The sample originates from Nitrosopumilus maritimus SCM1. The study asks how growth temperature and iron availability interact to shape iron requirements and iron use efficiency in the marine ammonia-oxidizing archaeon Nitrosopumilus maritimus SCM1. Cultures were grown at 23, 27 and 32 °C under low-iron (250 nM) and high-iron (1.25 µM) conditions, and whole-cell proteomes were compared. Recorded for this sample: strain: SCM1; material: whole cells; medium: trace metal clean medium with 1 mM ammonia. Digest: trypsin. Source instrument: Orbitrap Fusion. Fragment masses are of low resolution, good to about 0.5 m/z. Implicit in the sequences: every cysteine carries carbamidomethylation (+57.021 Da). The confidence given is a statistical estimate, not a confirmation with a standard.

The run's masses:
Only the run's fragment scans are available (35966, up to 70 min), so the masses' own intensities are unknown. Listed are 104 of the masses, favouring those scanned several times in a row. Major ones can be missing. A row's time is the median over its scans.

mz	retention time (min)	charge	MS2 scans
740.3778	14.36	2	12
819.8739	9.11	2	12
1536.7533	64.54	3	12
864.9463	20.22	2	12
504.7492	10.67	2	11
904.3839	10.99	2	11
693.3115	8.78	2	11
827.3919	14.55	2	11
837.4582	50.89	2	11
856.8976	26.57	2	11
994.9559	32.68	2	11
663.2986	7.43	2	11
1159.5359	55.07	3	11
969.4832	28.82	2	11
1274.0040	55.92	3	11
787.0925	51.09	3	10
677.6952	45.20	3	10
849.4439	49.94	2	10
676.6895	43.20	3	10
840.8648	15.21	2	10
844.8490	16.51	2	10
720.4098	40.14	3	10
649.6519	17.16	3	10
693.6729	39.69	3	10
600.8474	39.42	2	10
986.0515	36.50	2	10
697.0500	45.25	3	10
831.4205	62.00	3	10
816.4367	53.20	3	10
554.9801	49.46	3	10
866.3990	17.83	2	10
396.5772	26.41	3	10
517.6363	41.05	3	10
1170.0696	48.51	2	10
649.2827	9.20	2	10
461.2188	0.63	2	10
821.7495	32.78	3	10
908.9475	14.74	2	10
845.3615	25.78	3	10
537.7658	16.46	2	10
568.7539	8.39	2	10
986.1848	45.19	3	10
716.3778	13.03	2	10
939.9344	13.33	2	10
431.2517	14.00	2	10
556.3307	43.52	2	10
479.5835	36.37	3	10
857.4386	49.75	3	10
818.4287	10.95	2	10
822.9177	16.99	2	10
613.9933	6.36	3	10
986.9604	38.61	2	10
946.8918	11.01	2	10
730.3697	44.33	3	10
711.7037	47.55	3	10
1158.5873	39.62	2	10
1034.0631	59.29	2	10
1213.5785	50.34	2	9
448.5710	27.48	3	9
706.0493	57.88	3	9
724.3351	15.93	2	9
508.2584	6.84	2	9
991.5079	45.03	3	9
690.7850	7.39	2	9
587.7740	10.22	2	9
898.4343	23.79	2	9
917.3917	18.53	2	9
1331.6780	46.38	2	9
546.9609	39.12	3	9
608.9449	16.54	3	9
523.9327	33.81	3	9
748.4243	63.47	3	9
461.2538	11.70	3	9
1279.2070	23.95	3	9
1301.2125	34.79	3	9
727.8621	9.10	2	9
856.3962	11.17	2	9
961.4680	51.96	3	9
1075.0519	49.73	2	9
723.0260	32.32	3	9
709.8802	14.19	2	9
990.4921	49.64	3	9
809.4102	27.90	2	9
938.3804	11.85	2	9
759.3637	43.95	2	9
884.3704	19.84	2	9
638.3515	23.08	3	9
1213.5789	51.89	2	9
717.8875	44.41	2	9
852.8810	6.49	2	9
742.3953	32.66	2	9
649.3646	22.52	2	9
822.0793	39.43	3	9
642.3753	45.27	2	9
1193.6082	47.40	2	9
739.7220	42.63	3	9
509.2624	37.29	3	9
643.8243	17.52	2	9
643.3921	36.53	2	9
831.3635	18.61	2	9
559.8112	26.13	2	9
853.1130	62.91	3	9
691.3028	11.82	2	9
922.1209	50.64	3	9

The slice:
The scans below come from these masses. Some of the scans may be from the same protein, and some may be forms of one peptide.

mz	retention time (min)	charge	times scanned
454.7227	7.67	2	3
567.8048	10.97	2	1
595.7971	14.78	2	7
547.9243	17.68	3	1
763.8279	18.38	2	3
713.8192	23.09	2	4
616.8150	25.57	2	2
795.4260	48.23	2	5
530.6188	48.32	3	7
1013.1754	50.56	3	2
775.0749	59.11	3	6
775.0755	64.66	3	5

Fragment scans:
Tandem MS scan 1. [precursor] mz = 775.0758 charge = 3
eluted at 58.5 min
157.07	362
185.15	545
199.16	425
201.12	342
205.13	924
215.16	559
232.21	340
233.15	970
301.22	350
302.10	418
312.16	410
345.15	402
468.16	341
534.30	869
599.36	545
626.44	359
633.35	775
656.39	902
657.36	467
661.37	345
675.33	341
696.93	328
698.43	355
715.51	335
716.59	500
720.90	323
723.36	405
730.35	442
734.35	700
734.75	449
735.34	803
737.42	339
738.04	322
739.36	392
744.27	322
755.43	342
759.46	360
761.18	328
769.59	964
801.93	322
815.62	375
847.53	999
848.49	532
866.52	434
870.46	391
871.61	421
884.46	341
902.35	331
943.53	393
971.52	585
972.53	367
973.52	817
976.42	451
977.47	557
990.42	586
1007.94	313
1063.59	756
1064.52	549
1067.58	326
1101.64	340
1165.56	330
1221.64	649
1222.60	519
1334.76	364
Fragment matches: 534.30 = y5; 633.35 = y6; 734.35 = y7; 847.53 = y8; 976.42 = y9; 1063.59 = y10; 1221.64 = y12; 1334.76 = y13; 233.15 = b2; 739.36 = b14++; 971.52 = b9-H2O; 205.13 = a2; 848.49 = y8 13C; 972.53 = b9-H2O 13C; 1064.52 = y10 13C; 1222.60 = y12 13C
Assignment: TMITEATQILGTSEITVTTNAK
Confidence: 0.90
From: A-type ATP synthase subunit E (atpE, A9A2R1)

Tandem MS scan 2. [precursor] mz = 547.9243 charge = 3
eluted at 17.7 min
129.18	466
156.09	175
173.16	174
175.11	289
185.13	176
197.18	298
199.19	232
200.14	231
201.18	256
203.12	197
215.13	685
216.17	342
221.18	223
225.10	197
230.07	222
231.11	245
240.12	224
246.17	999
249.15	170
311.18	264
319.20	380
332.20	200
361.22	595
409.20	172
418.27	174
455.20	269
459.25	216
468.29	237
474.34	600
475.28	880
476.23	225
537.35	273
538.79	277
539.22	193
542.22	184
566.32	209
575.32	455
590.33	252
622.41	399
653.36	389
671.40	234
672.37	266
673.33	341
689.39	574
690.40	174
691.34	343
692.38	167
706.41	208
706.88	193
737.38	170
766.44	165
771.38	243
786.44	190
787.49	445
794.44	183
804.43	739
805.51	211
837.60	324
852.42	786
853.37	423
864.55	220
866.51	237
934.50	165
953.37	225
Fragment matches: 175.11 = y1; 246.17 = y2; 361.22 = y3; 474.34 = y4; 575.32 = y5; 689.39 = y6; 804.43 = y7; 459.25 = b5; 590.33 = b6; 691.34 = b7; 953.37 = b9; 671.40 = y6-H2O; 672.37 = y6-NH3; 786.44 = y7-H2O; 934.50 = y8-NH3; 542.22 = prec-H2O+++; 690.40 = y6 13C; 692.38 = b7 13C; 805.51 = y7 13C
Assignment: SKDGAMTFDNTIDAR
Confidence: 0.99
From: A-type ATP synthase subunit E (atpE, A9A2R1)

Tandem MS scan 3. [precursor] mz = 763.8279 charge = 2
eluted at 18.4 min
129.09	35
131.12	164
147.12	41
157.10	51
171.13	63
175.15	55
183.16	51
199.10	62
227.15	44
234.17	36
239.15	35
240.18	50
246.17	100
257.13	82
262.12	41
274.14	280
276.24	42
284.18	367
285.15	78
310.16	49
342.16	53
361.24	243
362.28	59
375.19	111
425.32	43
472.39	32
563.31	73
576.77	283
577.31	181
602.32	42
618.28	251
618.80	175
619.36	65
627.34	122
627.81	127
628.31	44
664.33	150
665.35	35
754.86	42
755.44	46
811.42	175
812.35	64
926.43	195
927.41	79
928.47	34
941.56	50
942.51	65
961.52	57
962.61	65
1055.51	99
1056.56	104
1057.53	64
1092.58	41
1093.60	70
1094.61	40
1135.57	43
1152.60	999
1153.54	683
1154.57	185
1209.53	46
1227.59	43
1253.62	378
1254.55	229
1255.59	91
Fragment matches: 175.15 = y1; 361.24 = y3; 563.31 = y5; 664.33 = y6; 811.42 = y7; 926.43 = y8; 1055.51 = y9; 1152.60 = y10; 576.77 = y10++; 1253.62 = y11; 627.34 = y11++; 274.14 = b2; 375.19 = b3; 472.39 = b4; 157.10 = y1-H2O; 1135.57 = y10-NH3; 618.28 = y11-H2O++; 257.13 = b2-NH3; 246.17 = a2; 754.86 = prec-H2O++; 362.28 = y3 13C; 665.35 = y6 13C; 812.35 = y7 13C; 927.41 = y8 13C; 1153.54 = y10 13C; 1254.55 = y11 13C
Assignment: LCTPEDFTSDGER
Confidence: 0.99
From: Uncharacterized protein (Nmar_0905, A9A290)

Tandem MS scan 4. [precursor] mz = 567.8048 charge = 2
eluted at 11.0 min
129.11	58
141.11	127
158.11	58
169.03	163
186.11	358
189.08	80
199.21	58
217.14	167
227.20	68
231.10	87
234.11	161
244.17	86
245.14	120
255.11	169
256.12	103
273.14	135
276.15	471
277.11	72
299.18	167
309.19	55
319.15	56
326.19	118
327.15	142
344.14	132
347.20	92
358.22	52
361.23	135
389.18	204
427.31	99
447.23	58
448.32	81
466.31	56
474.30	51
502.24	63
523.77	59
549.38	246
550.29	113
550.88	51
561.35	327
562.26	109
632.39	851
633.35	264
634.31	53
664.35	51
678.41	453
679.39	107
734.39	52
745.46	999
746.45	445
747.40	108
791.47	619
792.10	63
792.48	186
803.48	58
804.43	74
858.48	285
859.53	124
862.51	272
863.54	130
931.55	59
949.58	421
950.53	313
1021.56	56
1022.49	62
Fragment matches: 234.11 = y2; 347.20 = y3; 448.32 = y4; 549.38 = y5; 678.41 = y6; 791.47 = y7; 862.51 = y8; 949.58 = y9; 186.11 = b2; 273.14 = b3; 344.14 = b4; 129.11 = y1-H2O; 217.14 = y2-NH3; 931.55 = y9-H2O; 466.31 = y9-H2O++; 169.03 = b2-NH3; 255.11 = b3-H2O; 326.19 = b4-H2O; 327.15 = b4-NH3; 158.11 = a2; 245.14 = a3; 550.29 = y5 13C; 679.39 = y6 13C; 863.54 = y8 13C; 950.53 = y9 13C
Assignment: ANSALETTISK
Confidence: 0.99
From: A-type ATP synthase subunit E (atpE, A9A2R1)

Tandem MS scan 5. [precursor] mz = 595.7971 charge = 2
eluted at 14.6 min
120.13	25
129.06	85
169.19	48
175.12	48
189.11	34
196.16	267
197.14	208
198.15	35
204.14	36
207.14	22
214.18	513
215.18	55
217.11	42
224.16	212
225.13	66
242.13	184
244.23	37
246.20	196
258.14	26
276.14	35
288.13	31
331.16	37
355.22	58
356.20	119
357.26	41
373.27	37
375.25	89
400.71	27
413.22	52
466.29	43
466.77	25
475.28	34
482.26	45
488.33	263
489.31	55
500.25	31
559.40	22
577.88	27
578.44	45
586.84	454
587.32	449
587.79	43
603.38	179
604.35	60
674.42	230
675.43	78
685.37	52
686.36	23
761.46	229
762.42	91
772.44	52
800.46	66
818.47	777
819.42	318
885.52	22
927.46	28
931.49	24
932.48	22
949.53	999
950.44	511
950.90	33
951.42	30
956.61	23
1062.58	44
Fragment matches: 175.12 = y1; 246.20 = y2; 375.25 = y3; 488.33 = y4; 603.38 = y5; 674.42 = y6; 761.46 = y7; 818.47 = y8; 949.53 = y9; 475.28 = y9++; 1062.58 = y10; 242.13 = b2; 373.27 = b3; 800.46 = y8-H2O; 931.49 = y9-H2O; 224.16 = b2-H2O; 355.22 = b3-H2O; 356.20 = b3-NH3; 413.22 = b4-NH3; 500.25 = b5-NH3; 685.37 = b7-H2O; 927.46 = b9-H2O; 214.18 = a2; 586.84 = prec-H2O++; 604.35 = y5 13C; 762.42 = y7 13C; 819.42 = y8 13C; 950.44 = y9 13C
Assignment: QIMGSADIEAR
Confidence: 0.99
From: A-type ATP synthase subunit E (atpE, A9A2R1)

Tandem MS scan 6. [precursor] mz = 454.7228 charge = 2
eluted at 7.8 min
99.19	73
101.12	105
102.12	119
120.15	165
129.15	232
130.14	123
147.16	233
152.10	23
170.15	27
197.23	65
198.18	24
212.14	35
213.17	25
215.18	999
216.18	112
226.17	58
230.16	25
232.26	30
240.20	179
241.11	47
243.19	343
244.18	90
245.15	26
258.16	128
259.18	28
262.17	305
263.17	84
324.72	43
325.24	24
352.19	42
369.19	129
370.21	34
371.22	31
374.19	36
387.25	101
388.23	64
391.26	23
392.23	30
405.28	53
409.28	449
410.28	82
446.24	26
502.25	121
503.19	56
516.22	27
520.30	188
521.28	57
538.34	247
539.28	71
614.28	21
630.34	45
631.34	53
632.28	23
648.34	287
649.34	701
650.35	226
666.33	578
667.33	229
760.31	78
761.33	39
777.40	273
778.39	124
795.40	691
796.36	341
Fragment matches: 147.16 = y1; 262.17 = y2; 409.28 = y3; 538.34 = y4; 666.33 = y5; 795.40 = y6; 243.19 = b2; 371.22 = b3; 129.15 = y1-H2O; 391.26 = y3-H2O; 392.23 = y3-NH3; 520.30 = y4-H2O; 648.34 = y5-H2O; 649.34 = y5-NH3; 777.40 = y6-H2O; 630.34 = b5-NH3; 215.18 = a2; 120.15 = imm F; 410.28 = y3 13C; 539.28 = y4 13C; 650.35 = y5-NH3 13C; 667.33 = y5 13C; 796.36 = y6 13C
Assignment: LEQEFDK
Confidence: 0.99
From: A-type ATP synthase subunit E (atpE, A9A2R1)

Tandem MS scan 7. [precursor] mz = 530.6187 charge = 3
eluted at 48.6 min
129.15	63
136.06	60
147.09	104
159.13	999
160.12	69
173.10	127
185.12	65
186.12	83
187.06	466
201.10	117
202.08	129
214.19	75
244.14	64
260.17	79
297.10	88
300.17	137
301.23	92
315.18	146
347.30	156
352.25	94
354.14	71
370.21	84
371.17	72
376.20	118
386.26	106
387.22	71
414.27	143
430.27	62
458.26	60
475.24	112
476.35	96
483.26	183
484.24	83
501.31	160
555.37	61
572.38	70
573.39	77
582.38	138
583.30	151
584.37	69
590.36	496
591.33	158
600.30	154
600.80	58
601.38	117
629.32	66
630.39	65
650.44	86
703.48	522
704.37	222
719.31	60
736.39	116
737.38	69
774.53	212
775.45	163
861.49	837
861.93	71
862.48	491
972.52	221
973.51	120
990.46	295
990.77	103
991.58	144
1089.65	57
Fragment matches: 147.09 = y1; 260.17 = y2; 347.30 = y3; 590.36 = y5; 703.48 = y6; 352.25 = y6++; 774.53 = y7; 861.49 = y8; 990.46 = y9; 1089.65 = y10; 187.06 = b2; 300.17 = b3; 501.31 = b5; 600.30 = b6; 129.15 = y1-H2O; 458.26 = y4-H2O; 573.39 = y5-NH3; 483.26 = b5-H2O; 582.38 = b6-H2O; 583.30 = b6-NH3; 159.13 = a2; 584.37 = b6-NH3 13C; 591.33 = y5 13C; 704.37 = y6 13C
Assignment: SVISNVESALNESLK
Confidence: 0.99
From: A-type ATP synthase subunit E (atpE, A9A2R1)

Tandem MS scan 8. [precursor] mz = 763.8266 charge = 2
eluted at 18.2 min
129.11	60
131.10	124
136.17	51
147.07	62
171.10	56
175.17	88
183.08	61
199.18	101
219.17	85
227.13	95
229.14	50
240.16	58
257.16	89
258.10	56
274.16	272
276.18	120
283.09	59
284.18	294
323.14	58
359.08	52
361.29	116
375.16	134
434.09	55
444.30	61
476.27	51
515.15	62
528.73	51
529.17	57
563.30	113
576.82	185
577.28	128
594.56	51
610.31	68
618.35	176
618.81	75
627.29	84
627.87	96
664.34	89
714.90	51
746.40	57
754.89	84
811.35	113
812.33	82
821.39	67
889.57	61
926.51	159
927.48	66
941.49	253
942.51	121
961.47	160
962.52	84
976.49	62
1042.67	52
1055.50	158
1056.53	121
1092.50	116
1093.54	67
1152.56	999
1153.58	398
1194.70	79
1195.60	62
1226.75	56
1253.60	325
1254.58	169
Same precursor as scan 3 and at about the same time. Recurring here: scan 3's y6, y7, y8, y9, y10, y10++, y11 and y11++.
Fragment matches: 175.17 = y1; 361.29 = y3; 476.27 = y4; 563.30 = y5; 664.34 = y6; 811.35 = y7; 926.51 = y8; 1055.50 = y9; 1152.56 = y10; 576.82 = y10++; 1253.60 = y11; 627.29 = y11++; 274.16 = b2; 375.16 = b3; 618.35 = y11-H2O++; 257.16 = b2-NH3; 444.30 = a4; 754.89 = prec-H2O++; 927.48 = y8 13C; 1056.53 = y9 13C; 1153.58 = y10 13C; 1254.58 = y11 13C
Assignment: LCTPEDFTSDGER
Confidence: 0.99
From: Uncharacterized protein (Nmar_0905, A9A290)

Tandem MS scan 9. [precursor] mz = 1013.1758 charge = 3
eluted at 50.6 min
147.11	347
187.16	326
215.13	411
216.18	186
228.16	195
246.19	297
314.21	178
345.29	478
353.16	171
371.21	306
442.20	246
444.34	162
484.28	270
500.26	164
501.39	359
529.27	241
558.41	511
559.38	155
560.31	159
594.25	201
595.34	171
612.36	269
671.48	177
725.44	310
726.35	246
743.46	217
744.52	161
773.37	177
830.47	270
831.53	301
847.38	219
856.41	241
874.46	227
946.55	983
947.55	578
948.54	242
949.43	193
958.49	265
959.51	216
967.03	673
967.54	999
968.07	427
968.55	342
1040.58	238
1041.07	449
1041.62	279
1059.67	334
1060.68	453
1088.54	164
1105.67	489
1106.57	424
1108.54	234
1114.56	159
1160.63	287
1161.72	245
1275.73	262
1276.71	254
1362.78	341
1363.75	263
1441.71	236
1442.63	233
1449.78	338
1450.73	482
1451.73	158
Fragment matches: 147.11 = y1; 246.19 = y2; 345.29 = y3; 444.34 = y4; 501.39 = y5; 558.41 = y6; 671.48 = y7; 831.53 = y8; 946.55 = y9; 1059.67 = y10; 1160.63 = y11; 1275.73 = y12; 1362.78 = y13; 1449.78 = y14; 725.44 = y14++; 967.03 = y19++; 1040.58 = y20++; 215.13 = b2; 314.21 = b3; 442.20 = b4; 529.27 = b5; 743.46 = b7; 830.47 = b8; 958.49 = b9; 1105.67 = b10; 228.16 = y2-H2O; 1041.62 = y10-H2O; 612.36 = b6-H2O; 1088.54 = b10-NH3; 187.16 = a2; 559.38 = y6 13C; 947.55 = y9 13C; 1106.57 = b10 13C; 1161.72 = y11 13C; 1276.71 = y12 13C; 1363.75 = y13 13C
Assignment: DVVQSTLSQFPGSELSSDTIDCLGGVVVK
Confidence: 0.99
From: A-type ATP synthase subunit E (atpE, A9A2R1)

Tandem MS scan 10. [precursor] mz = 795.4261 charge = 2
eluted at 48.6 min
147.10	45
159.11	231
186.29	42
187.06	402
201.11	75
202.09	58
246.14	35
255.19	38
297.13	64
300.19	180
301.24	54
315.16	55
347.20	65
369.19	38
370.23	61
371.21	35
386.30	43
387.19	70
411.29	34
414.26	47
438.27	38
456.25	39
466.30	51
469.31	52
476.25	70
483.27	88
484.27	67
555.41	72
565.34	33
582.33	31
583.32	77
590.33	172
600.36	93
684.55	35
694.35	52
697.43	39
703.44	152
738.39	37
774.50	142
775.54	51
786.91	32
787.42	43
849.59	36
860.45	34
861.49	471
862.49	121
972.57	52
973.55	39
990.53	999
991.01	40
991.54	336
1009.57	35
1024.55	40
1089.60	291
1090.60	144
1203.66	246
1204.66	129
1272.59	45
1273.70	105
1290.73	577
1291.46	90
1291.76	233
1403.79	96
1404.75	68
The same neutral mass as scan 7, at another charge and at about the same time. Recurring here: scan 7's y1, y3, y5, y6, y7, y8, y9 and y10.
Fragment matches: 147.10 = y1; 347.20 = y3; 476.25 = y4; 590.33 = y5; 703.44 = y6; 774.50 = y7; 861.49 = y8; 990.53 = y9; 1089.60 = y10; 1203.66 = y11; 1290.73 = y12; 1403.79 = y13; 187.06 = b2; 300.19 = b3; 387.19 = b4; 600.36 = b6; 1272.59 = y12-H2O; 1273.70 = y12-NH3; 369.19 = b4-H2O; 370.23 = b4-NH3; 483.27 = b5-H2O; 582.33 = b6-H2O; 583.32 = b6-NH3; 159.11 = a2; 775.54 = y7 13C; 862.49 = y8 13C; 1090.60 = y10 13C; 1204.66 = y11 13C; 1404.75 = y13 13C
Assignment: SVISNVESALNESLK
Confidence: 0.99
From: A-type ATP synthase subunit E (atpE, A9A2R1)

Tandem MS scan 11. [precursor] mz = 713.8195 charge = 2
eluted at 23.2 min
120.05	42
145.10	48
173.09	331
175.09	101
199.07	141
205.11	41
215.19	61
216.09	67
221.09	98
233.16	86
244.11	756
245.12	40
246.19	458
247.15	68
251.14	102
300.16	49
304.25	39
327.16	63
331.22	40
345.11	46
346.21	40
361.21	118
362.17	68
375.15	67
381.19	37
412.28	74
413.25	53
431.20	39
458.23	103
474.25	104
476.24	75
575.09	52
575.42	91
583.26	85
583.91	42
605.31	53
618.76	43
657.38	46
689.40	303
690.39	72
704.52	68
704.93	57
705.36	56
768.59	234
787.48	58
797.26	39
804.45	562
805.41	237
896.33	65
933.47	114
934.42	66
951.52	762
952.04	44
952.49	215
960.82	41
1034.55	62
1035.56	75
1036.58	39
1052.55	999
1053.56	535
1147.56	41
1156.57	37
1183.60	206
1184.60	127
Relative to scan 2, the neutral mass is about 215.13 Da lighter. Recurring here: scan 2's y1, y2, y3, y4, y5, y6 and y7. Shifted by that mass: scan 2's b5 to 244.11 (b3 here), b6 to 375.15 (b4 here), b7 to 476.24 (b5 here).
Fragment matches: 175.09 = y1; 246.19 = y2; 361.21 = y3; 474.25 = y4; 575.42 = y5; 689.40 = y6; 804.45 = y7; 951.52 = y8; 1052.55 = y9; 1183.60 = y10; 173.09 = b2; 244.11 = b3; 375.15 = b4; 476.24 = b5; 787.48 = y7-NH3; 933.47 = y8-H2O; 1034.55 = y9-H2O; 1035.56 = y9-NH3; 583.26 = y10-H2O++; 458.23 = b5-H2O; 605.31 = b6-H2O; 145.10 = a2; 216.09 = a3; 704.93 = prec-H2O++; 120.05 = imm F; 690.39 = y6 13C; 805.41 = y7 13C; 1036.58 = y9-NH3 13C; 1053.56 = y9 13C; 1184.60 = y10 13C
Assignment: DGAMTFDNTIDAR
Confidence: 0.99
From: A-type ATP synthase subunit E (atpE, A9A2R1)

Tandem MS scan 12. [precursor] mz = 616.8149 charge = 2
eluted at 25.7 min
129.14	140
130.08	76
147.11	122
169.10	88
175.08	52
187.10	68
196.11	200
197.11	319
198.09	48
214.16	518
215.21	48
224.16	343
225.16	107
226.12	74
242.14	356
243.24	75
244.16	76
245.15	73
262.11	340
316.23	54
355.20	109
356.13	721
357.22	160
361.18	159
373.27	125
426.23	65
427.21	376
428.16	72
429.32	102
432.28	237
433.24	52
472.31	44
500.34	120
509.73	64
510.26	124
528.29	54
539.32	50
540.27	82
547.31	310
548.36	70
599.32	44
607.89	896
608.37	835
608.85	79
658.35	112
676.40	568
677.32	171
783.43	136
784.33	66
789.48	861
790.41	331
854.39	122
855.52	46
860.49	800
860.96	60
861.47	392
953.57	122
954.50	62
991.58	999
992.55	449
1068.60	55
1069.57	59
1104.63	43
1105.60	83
Fragment matches: 147.11 = y1; 262.11 = y2; 361.18 = y3; 432.28 = y4; 547.31 = y5; 676.40 = y6; 789.48 = y7; 860.49 = y8; 991.58 = y9; 1104.63 = y10; 242.14 = b2; 373.27 = b3; 129.14 = y1-H2O; 244.16 = y2-H2O; 658.35 = y6-H2O; 224.16 = b2-H2O; 355.20 = b3-H2O; 356.13 = b3-NH3; 426.23 = b4-H2O; 427.21 = b4-NH3; 539.32 = b5-H2O; 540.27 = b5-NH3; 783.43 = b7-H2O; 854.39 = b8-H2O; 953.57 = b9-H2O; 1068.60 = b10-H2O; 1069.57 = b10-NH3; 214.16 = a2; 607.89 = prec-H2O++; 357.22 = b3-NH3 13C; 428.16 = b4-NH3 13C; 433.24 = y4 13C; 548.36 = y5 13C; 677.32 = y6 13C; 790.41 = y7 13C; 992.55 = y9 13C
Assignment: QLMALEDAVDK
Confidence: 0.99
From: A-type ATP synthase subunit E (atpE, A9A2R1)

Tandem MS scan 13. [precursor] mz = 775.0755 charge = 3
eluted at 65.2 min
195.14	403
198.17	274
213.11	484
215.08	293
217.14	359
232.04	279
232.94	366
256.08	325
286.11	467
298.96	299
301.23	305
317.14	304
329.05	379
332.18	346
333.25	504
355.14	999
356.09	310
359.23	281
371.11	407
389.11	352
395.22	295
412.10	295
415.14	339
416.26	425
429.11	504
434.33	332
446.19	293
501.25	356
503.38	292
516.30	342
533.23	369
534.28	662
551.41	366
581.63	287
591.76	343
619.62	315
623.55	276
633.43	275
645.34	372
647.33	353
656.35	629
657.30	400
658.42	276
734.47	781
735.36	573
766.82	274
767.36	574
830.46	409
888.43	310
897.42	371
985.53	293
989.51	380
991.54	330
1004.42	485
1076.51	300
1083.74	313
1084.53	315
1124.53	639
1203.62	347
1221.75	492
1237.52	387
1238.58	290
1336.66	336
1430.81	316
Same precursor as scan 1, but 7 min later. Recurring here: scan 1's b2, y5, y6, y7 and y12.
Fragment matches: 332.18 = y3; 534.28 = y5; 633.43 = y6; 734.47 = y7; 1221.75 = y12; 232.94 = b2; 647.33 = b6; 215.08 = b2-H2O; 989.51 = b9 or y19++
Assignment: TMITEATQILGTSEITVTTNAK
Confidence: 0.90
From: A-type ATP synthase subunit E (atpE, A9A2R1)

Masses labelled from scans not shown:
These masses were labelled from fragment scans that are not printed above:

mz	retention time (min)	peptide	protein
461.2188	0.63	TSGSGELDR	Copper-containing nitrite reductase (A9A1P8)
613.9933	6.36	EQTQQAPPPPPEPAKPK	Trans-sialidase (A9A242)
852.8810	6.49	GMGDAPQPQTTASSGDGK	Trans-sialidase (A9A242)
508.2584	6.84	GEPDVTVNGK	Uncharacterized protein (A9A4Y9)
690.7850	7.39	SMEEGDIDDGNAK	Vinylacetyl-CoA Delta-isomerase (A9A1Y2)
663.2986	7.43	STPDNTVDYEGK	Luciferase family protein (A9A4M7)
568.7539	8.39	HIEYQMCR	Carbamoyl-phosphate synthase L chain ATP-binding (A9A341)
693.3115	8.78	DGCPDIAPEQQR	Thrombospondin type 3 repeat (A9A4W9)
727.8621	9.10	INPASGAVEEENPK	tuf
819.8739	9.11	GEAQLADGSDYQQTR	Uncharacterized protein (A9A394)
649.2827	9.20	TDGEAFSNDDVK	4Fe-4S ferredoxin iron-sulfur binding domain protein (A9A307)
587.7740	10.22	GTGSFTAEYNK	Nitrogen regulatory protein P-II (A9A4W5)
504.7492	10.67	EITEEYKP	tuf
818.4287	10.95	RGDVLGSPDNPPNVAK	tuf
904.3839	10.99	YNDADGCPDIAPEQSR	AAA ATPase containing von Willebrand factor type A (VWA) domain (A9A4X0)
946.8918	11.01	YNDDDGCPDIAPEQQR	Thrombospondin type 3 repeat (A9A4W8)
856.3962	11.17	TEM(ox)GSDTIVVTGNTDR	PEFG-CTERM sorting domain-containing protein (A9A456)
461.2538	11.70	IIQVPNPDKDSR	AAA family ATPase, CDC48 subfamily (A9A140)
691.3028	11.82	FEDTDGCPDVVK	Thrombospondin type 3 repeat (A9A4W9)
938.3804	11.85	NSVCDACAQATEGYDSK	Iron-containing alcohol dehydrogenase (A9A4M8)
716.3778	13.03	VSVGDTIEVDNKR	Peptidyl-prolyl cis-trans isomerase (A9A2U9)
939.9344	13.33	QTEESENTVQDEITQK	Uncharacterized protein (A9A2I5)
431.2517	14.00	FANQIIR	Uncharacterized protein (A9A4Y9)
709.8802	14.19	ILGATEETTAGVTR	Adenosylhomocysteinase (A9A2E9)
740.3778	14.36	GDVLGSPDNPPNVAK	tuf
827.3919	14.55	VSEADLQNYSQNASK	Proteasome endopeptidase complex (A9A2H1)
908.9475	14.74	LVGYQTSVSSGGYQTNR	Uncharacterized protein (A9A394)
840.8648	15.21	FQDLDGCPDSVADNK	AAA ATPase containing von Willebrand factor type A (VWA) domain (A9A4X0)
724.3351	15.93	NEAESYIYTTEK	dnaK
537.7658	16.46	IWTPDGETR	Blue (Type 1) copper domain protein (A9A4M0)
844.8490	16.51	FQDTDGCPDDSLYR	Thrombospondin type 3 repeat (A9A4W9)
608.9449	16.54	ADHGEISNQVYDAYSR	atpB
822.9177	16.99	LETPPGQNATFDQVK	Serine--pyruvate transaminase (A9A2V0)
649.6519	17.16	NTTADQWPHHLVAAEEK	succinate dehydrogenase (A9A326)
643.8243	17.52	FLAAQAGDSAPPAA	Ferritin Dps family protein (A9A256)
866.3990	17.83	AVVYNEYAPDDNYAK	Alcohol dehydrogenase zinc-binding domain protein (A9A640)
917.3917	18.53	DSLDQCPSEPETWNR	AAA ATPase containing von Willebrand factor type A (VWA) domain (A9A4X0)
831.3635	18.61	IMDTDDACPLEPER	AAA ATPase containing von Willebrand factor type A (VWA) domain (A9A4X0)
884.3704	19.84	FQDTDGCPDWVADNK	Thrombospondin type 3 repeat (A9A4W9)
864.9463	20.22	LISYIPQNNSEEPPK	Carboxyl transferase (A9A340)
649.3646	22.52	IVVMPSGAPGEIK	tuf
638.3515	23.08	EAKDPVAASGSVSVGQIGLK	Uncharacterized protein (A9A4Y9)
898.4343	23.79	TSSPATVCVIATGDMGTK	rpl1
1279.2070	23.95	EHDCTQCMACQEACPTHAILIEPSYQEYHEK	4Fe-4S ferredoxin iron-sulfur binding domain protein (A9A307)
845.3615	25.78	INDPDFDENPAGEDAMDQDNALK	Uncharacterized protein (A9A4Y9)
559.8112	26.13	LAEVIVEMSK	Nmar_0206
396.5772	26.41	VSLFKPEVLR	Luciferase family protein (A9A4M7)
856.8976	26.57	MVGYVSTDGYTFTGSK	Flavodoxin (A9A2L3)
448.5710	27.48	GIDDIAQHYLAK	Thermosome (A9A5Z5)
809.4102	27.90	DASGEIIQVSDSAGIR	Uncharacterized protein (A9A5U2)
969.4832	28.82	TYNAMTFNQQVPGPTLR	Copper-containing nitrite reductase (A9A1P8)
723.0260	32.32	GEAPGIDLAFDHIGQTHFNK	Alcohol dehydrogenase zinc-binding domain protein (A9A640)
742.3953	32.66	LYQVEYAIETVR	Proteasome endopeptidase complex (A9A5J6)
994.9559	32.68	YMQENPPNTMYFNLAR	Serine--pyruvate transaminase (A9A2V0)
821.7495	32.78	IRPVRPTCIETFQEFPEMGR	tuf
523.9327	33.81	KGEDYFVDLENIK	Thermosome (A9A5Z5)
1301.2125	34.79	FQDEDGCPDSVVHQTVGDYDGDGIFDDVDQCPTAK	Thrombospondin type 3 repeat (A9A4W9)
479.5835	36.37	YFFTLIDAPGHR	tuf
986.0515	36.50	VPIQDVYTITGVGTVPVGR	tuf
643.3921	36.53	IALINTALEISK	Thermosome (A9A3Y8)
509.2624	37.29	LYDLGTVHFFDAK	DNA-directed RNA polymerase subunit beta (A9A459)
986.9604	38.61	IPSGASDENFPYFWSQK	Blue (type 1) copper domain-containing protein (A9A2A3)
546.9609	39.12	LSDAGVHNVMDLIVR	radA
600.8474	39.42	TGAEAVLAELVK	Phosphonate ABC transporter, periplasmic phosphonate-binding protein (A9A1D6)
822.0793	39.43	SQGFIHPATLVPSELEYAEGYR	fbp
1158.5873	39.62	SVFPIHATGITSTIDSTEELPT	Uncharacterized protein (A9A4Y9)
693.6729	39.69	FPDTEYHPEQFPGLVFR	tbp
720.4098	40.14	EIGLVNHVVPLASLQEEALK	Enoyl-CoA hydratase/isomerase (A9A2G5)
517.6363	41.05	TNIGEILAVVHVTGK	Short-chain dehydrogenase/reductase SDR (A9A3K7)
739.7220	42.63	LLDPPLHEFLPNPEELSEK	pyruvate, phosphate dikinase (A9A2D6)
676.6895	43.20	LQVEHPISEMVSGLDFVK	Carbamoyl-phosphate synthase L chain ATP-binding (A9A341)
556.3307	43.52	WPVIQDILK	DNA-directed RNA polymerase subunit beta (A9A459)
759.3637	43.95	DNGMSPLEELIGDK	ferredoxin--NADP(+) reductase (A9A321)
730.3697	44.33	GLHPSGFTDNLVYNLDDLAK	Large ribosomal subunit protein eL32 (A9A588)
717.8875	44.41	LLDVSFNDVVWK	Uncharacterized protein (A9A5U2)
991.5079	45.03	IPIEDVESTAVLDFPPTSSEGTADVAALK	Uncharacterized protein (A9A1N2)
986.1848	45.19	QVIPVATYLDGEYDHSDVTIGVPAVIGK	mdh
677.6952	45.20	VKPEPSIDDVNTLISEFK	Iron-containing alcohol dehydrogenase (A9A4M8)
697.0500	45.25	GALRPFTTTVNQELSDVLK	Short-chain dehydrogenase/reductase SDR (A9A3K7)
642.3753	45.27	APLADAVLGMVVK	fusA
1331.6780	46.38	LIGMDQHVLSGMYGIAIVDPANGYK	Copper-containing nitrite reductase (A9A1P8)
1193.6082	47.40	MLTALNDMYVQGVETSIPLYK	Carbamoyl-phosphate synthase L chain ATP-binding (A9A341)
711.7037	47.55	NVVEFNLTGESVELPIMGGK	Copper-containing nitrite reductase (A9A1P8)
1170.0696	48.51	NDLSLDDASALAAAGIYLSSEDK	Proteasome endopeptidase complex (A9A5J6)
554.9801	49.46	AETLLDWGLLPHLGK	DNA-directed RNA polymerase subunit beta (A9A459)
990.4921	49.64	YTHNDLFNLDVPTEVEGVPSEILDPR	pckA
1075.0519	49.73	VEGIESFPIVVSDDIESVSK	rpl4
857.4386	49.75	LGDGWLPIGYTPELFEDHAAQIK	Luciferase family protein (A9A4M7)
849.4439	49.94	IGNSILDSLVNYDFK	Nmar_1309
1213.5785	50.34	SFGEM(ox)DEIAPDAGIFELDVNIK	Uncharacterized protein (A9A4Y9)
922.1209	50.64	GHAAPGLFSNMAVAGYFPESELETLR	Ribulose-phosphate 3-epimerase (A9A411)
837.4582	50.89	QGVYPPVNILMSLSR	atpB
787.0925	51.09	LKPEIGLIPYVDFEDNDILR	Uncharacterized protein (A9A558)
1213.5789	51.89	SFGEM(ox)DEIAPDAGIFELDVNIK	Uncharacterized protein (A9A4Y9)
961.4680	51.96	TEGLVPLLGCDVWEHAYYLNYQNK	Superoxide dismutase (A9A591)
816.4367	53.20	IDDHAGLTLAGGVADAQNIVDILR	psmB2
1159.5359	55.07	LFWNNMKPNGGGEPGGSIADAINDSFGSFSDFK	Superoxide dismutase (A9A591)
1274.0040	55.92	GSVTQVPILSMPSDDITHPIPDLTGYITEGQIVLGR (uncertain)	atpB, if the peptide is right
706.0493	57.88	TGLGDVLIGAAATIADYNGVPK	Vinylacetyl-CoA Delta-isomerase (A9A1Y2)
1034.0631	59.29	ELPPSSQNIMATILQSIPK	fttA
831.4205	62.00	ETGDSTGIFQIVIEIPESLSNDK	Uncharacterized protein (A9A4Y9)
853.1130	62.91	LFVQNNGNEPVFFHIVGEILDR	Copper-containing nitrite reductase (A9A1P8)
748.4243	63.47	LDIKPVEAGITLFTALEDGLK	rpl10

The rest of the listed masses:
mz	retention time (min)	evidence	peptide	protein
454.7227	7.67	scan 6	LEQEFDK	atpE
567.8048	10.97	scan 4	ANSALETTISK	atpE
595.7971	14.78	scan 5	QIMGSADIEAR	atpE
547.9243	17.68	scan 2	SKDGAMTFDNTIDAR	atpE
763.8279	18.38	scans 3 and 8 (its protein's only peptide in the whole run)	LCTPEDFTSDGER	Uncharacterized protein (A9A290) (rests on one peptide)
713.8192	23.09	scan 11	DGAMTFDNTIDAR	atpE
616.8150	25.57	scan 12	QLMALEDAVDK	atpE
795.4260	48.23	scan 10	SVISNVESALNESLK	atpE
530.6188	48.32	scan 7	SVISNVESALNESLK	atpE
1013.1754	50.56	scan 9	DVVQSTLSQFPGSELSSDTIDCLGGVVVK	atpE
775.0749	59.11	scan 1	TMITEATQILGTSEITVTTNAK	atpE
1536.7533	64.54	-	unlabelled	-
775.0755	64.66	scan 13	TMITEATQILGTSEITVTTNAK	atpE

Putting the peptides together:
- Scans 1, 2, 4, 5, 6, 7, 9, 10, 11, 12 and 13: 9 peptides of A-type ATP synthase subunit E (atpE, A9A2R1). These scans cover residues 2-12, 20-34, 43-49, 64-74, 77-87, 111-132 and 135-178 of its 198 residues.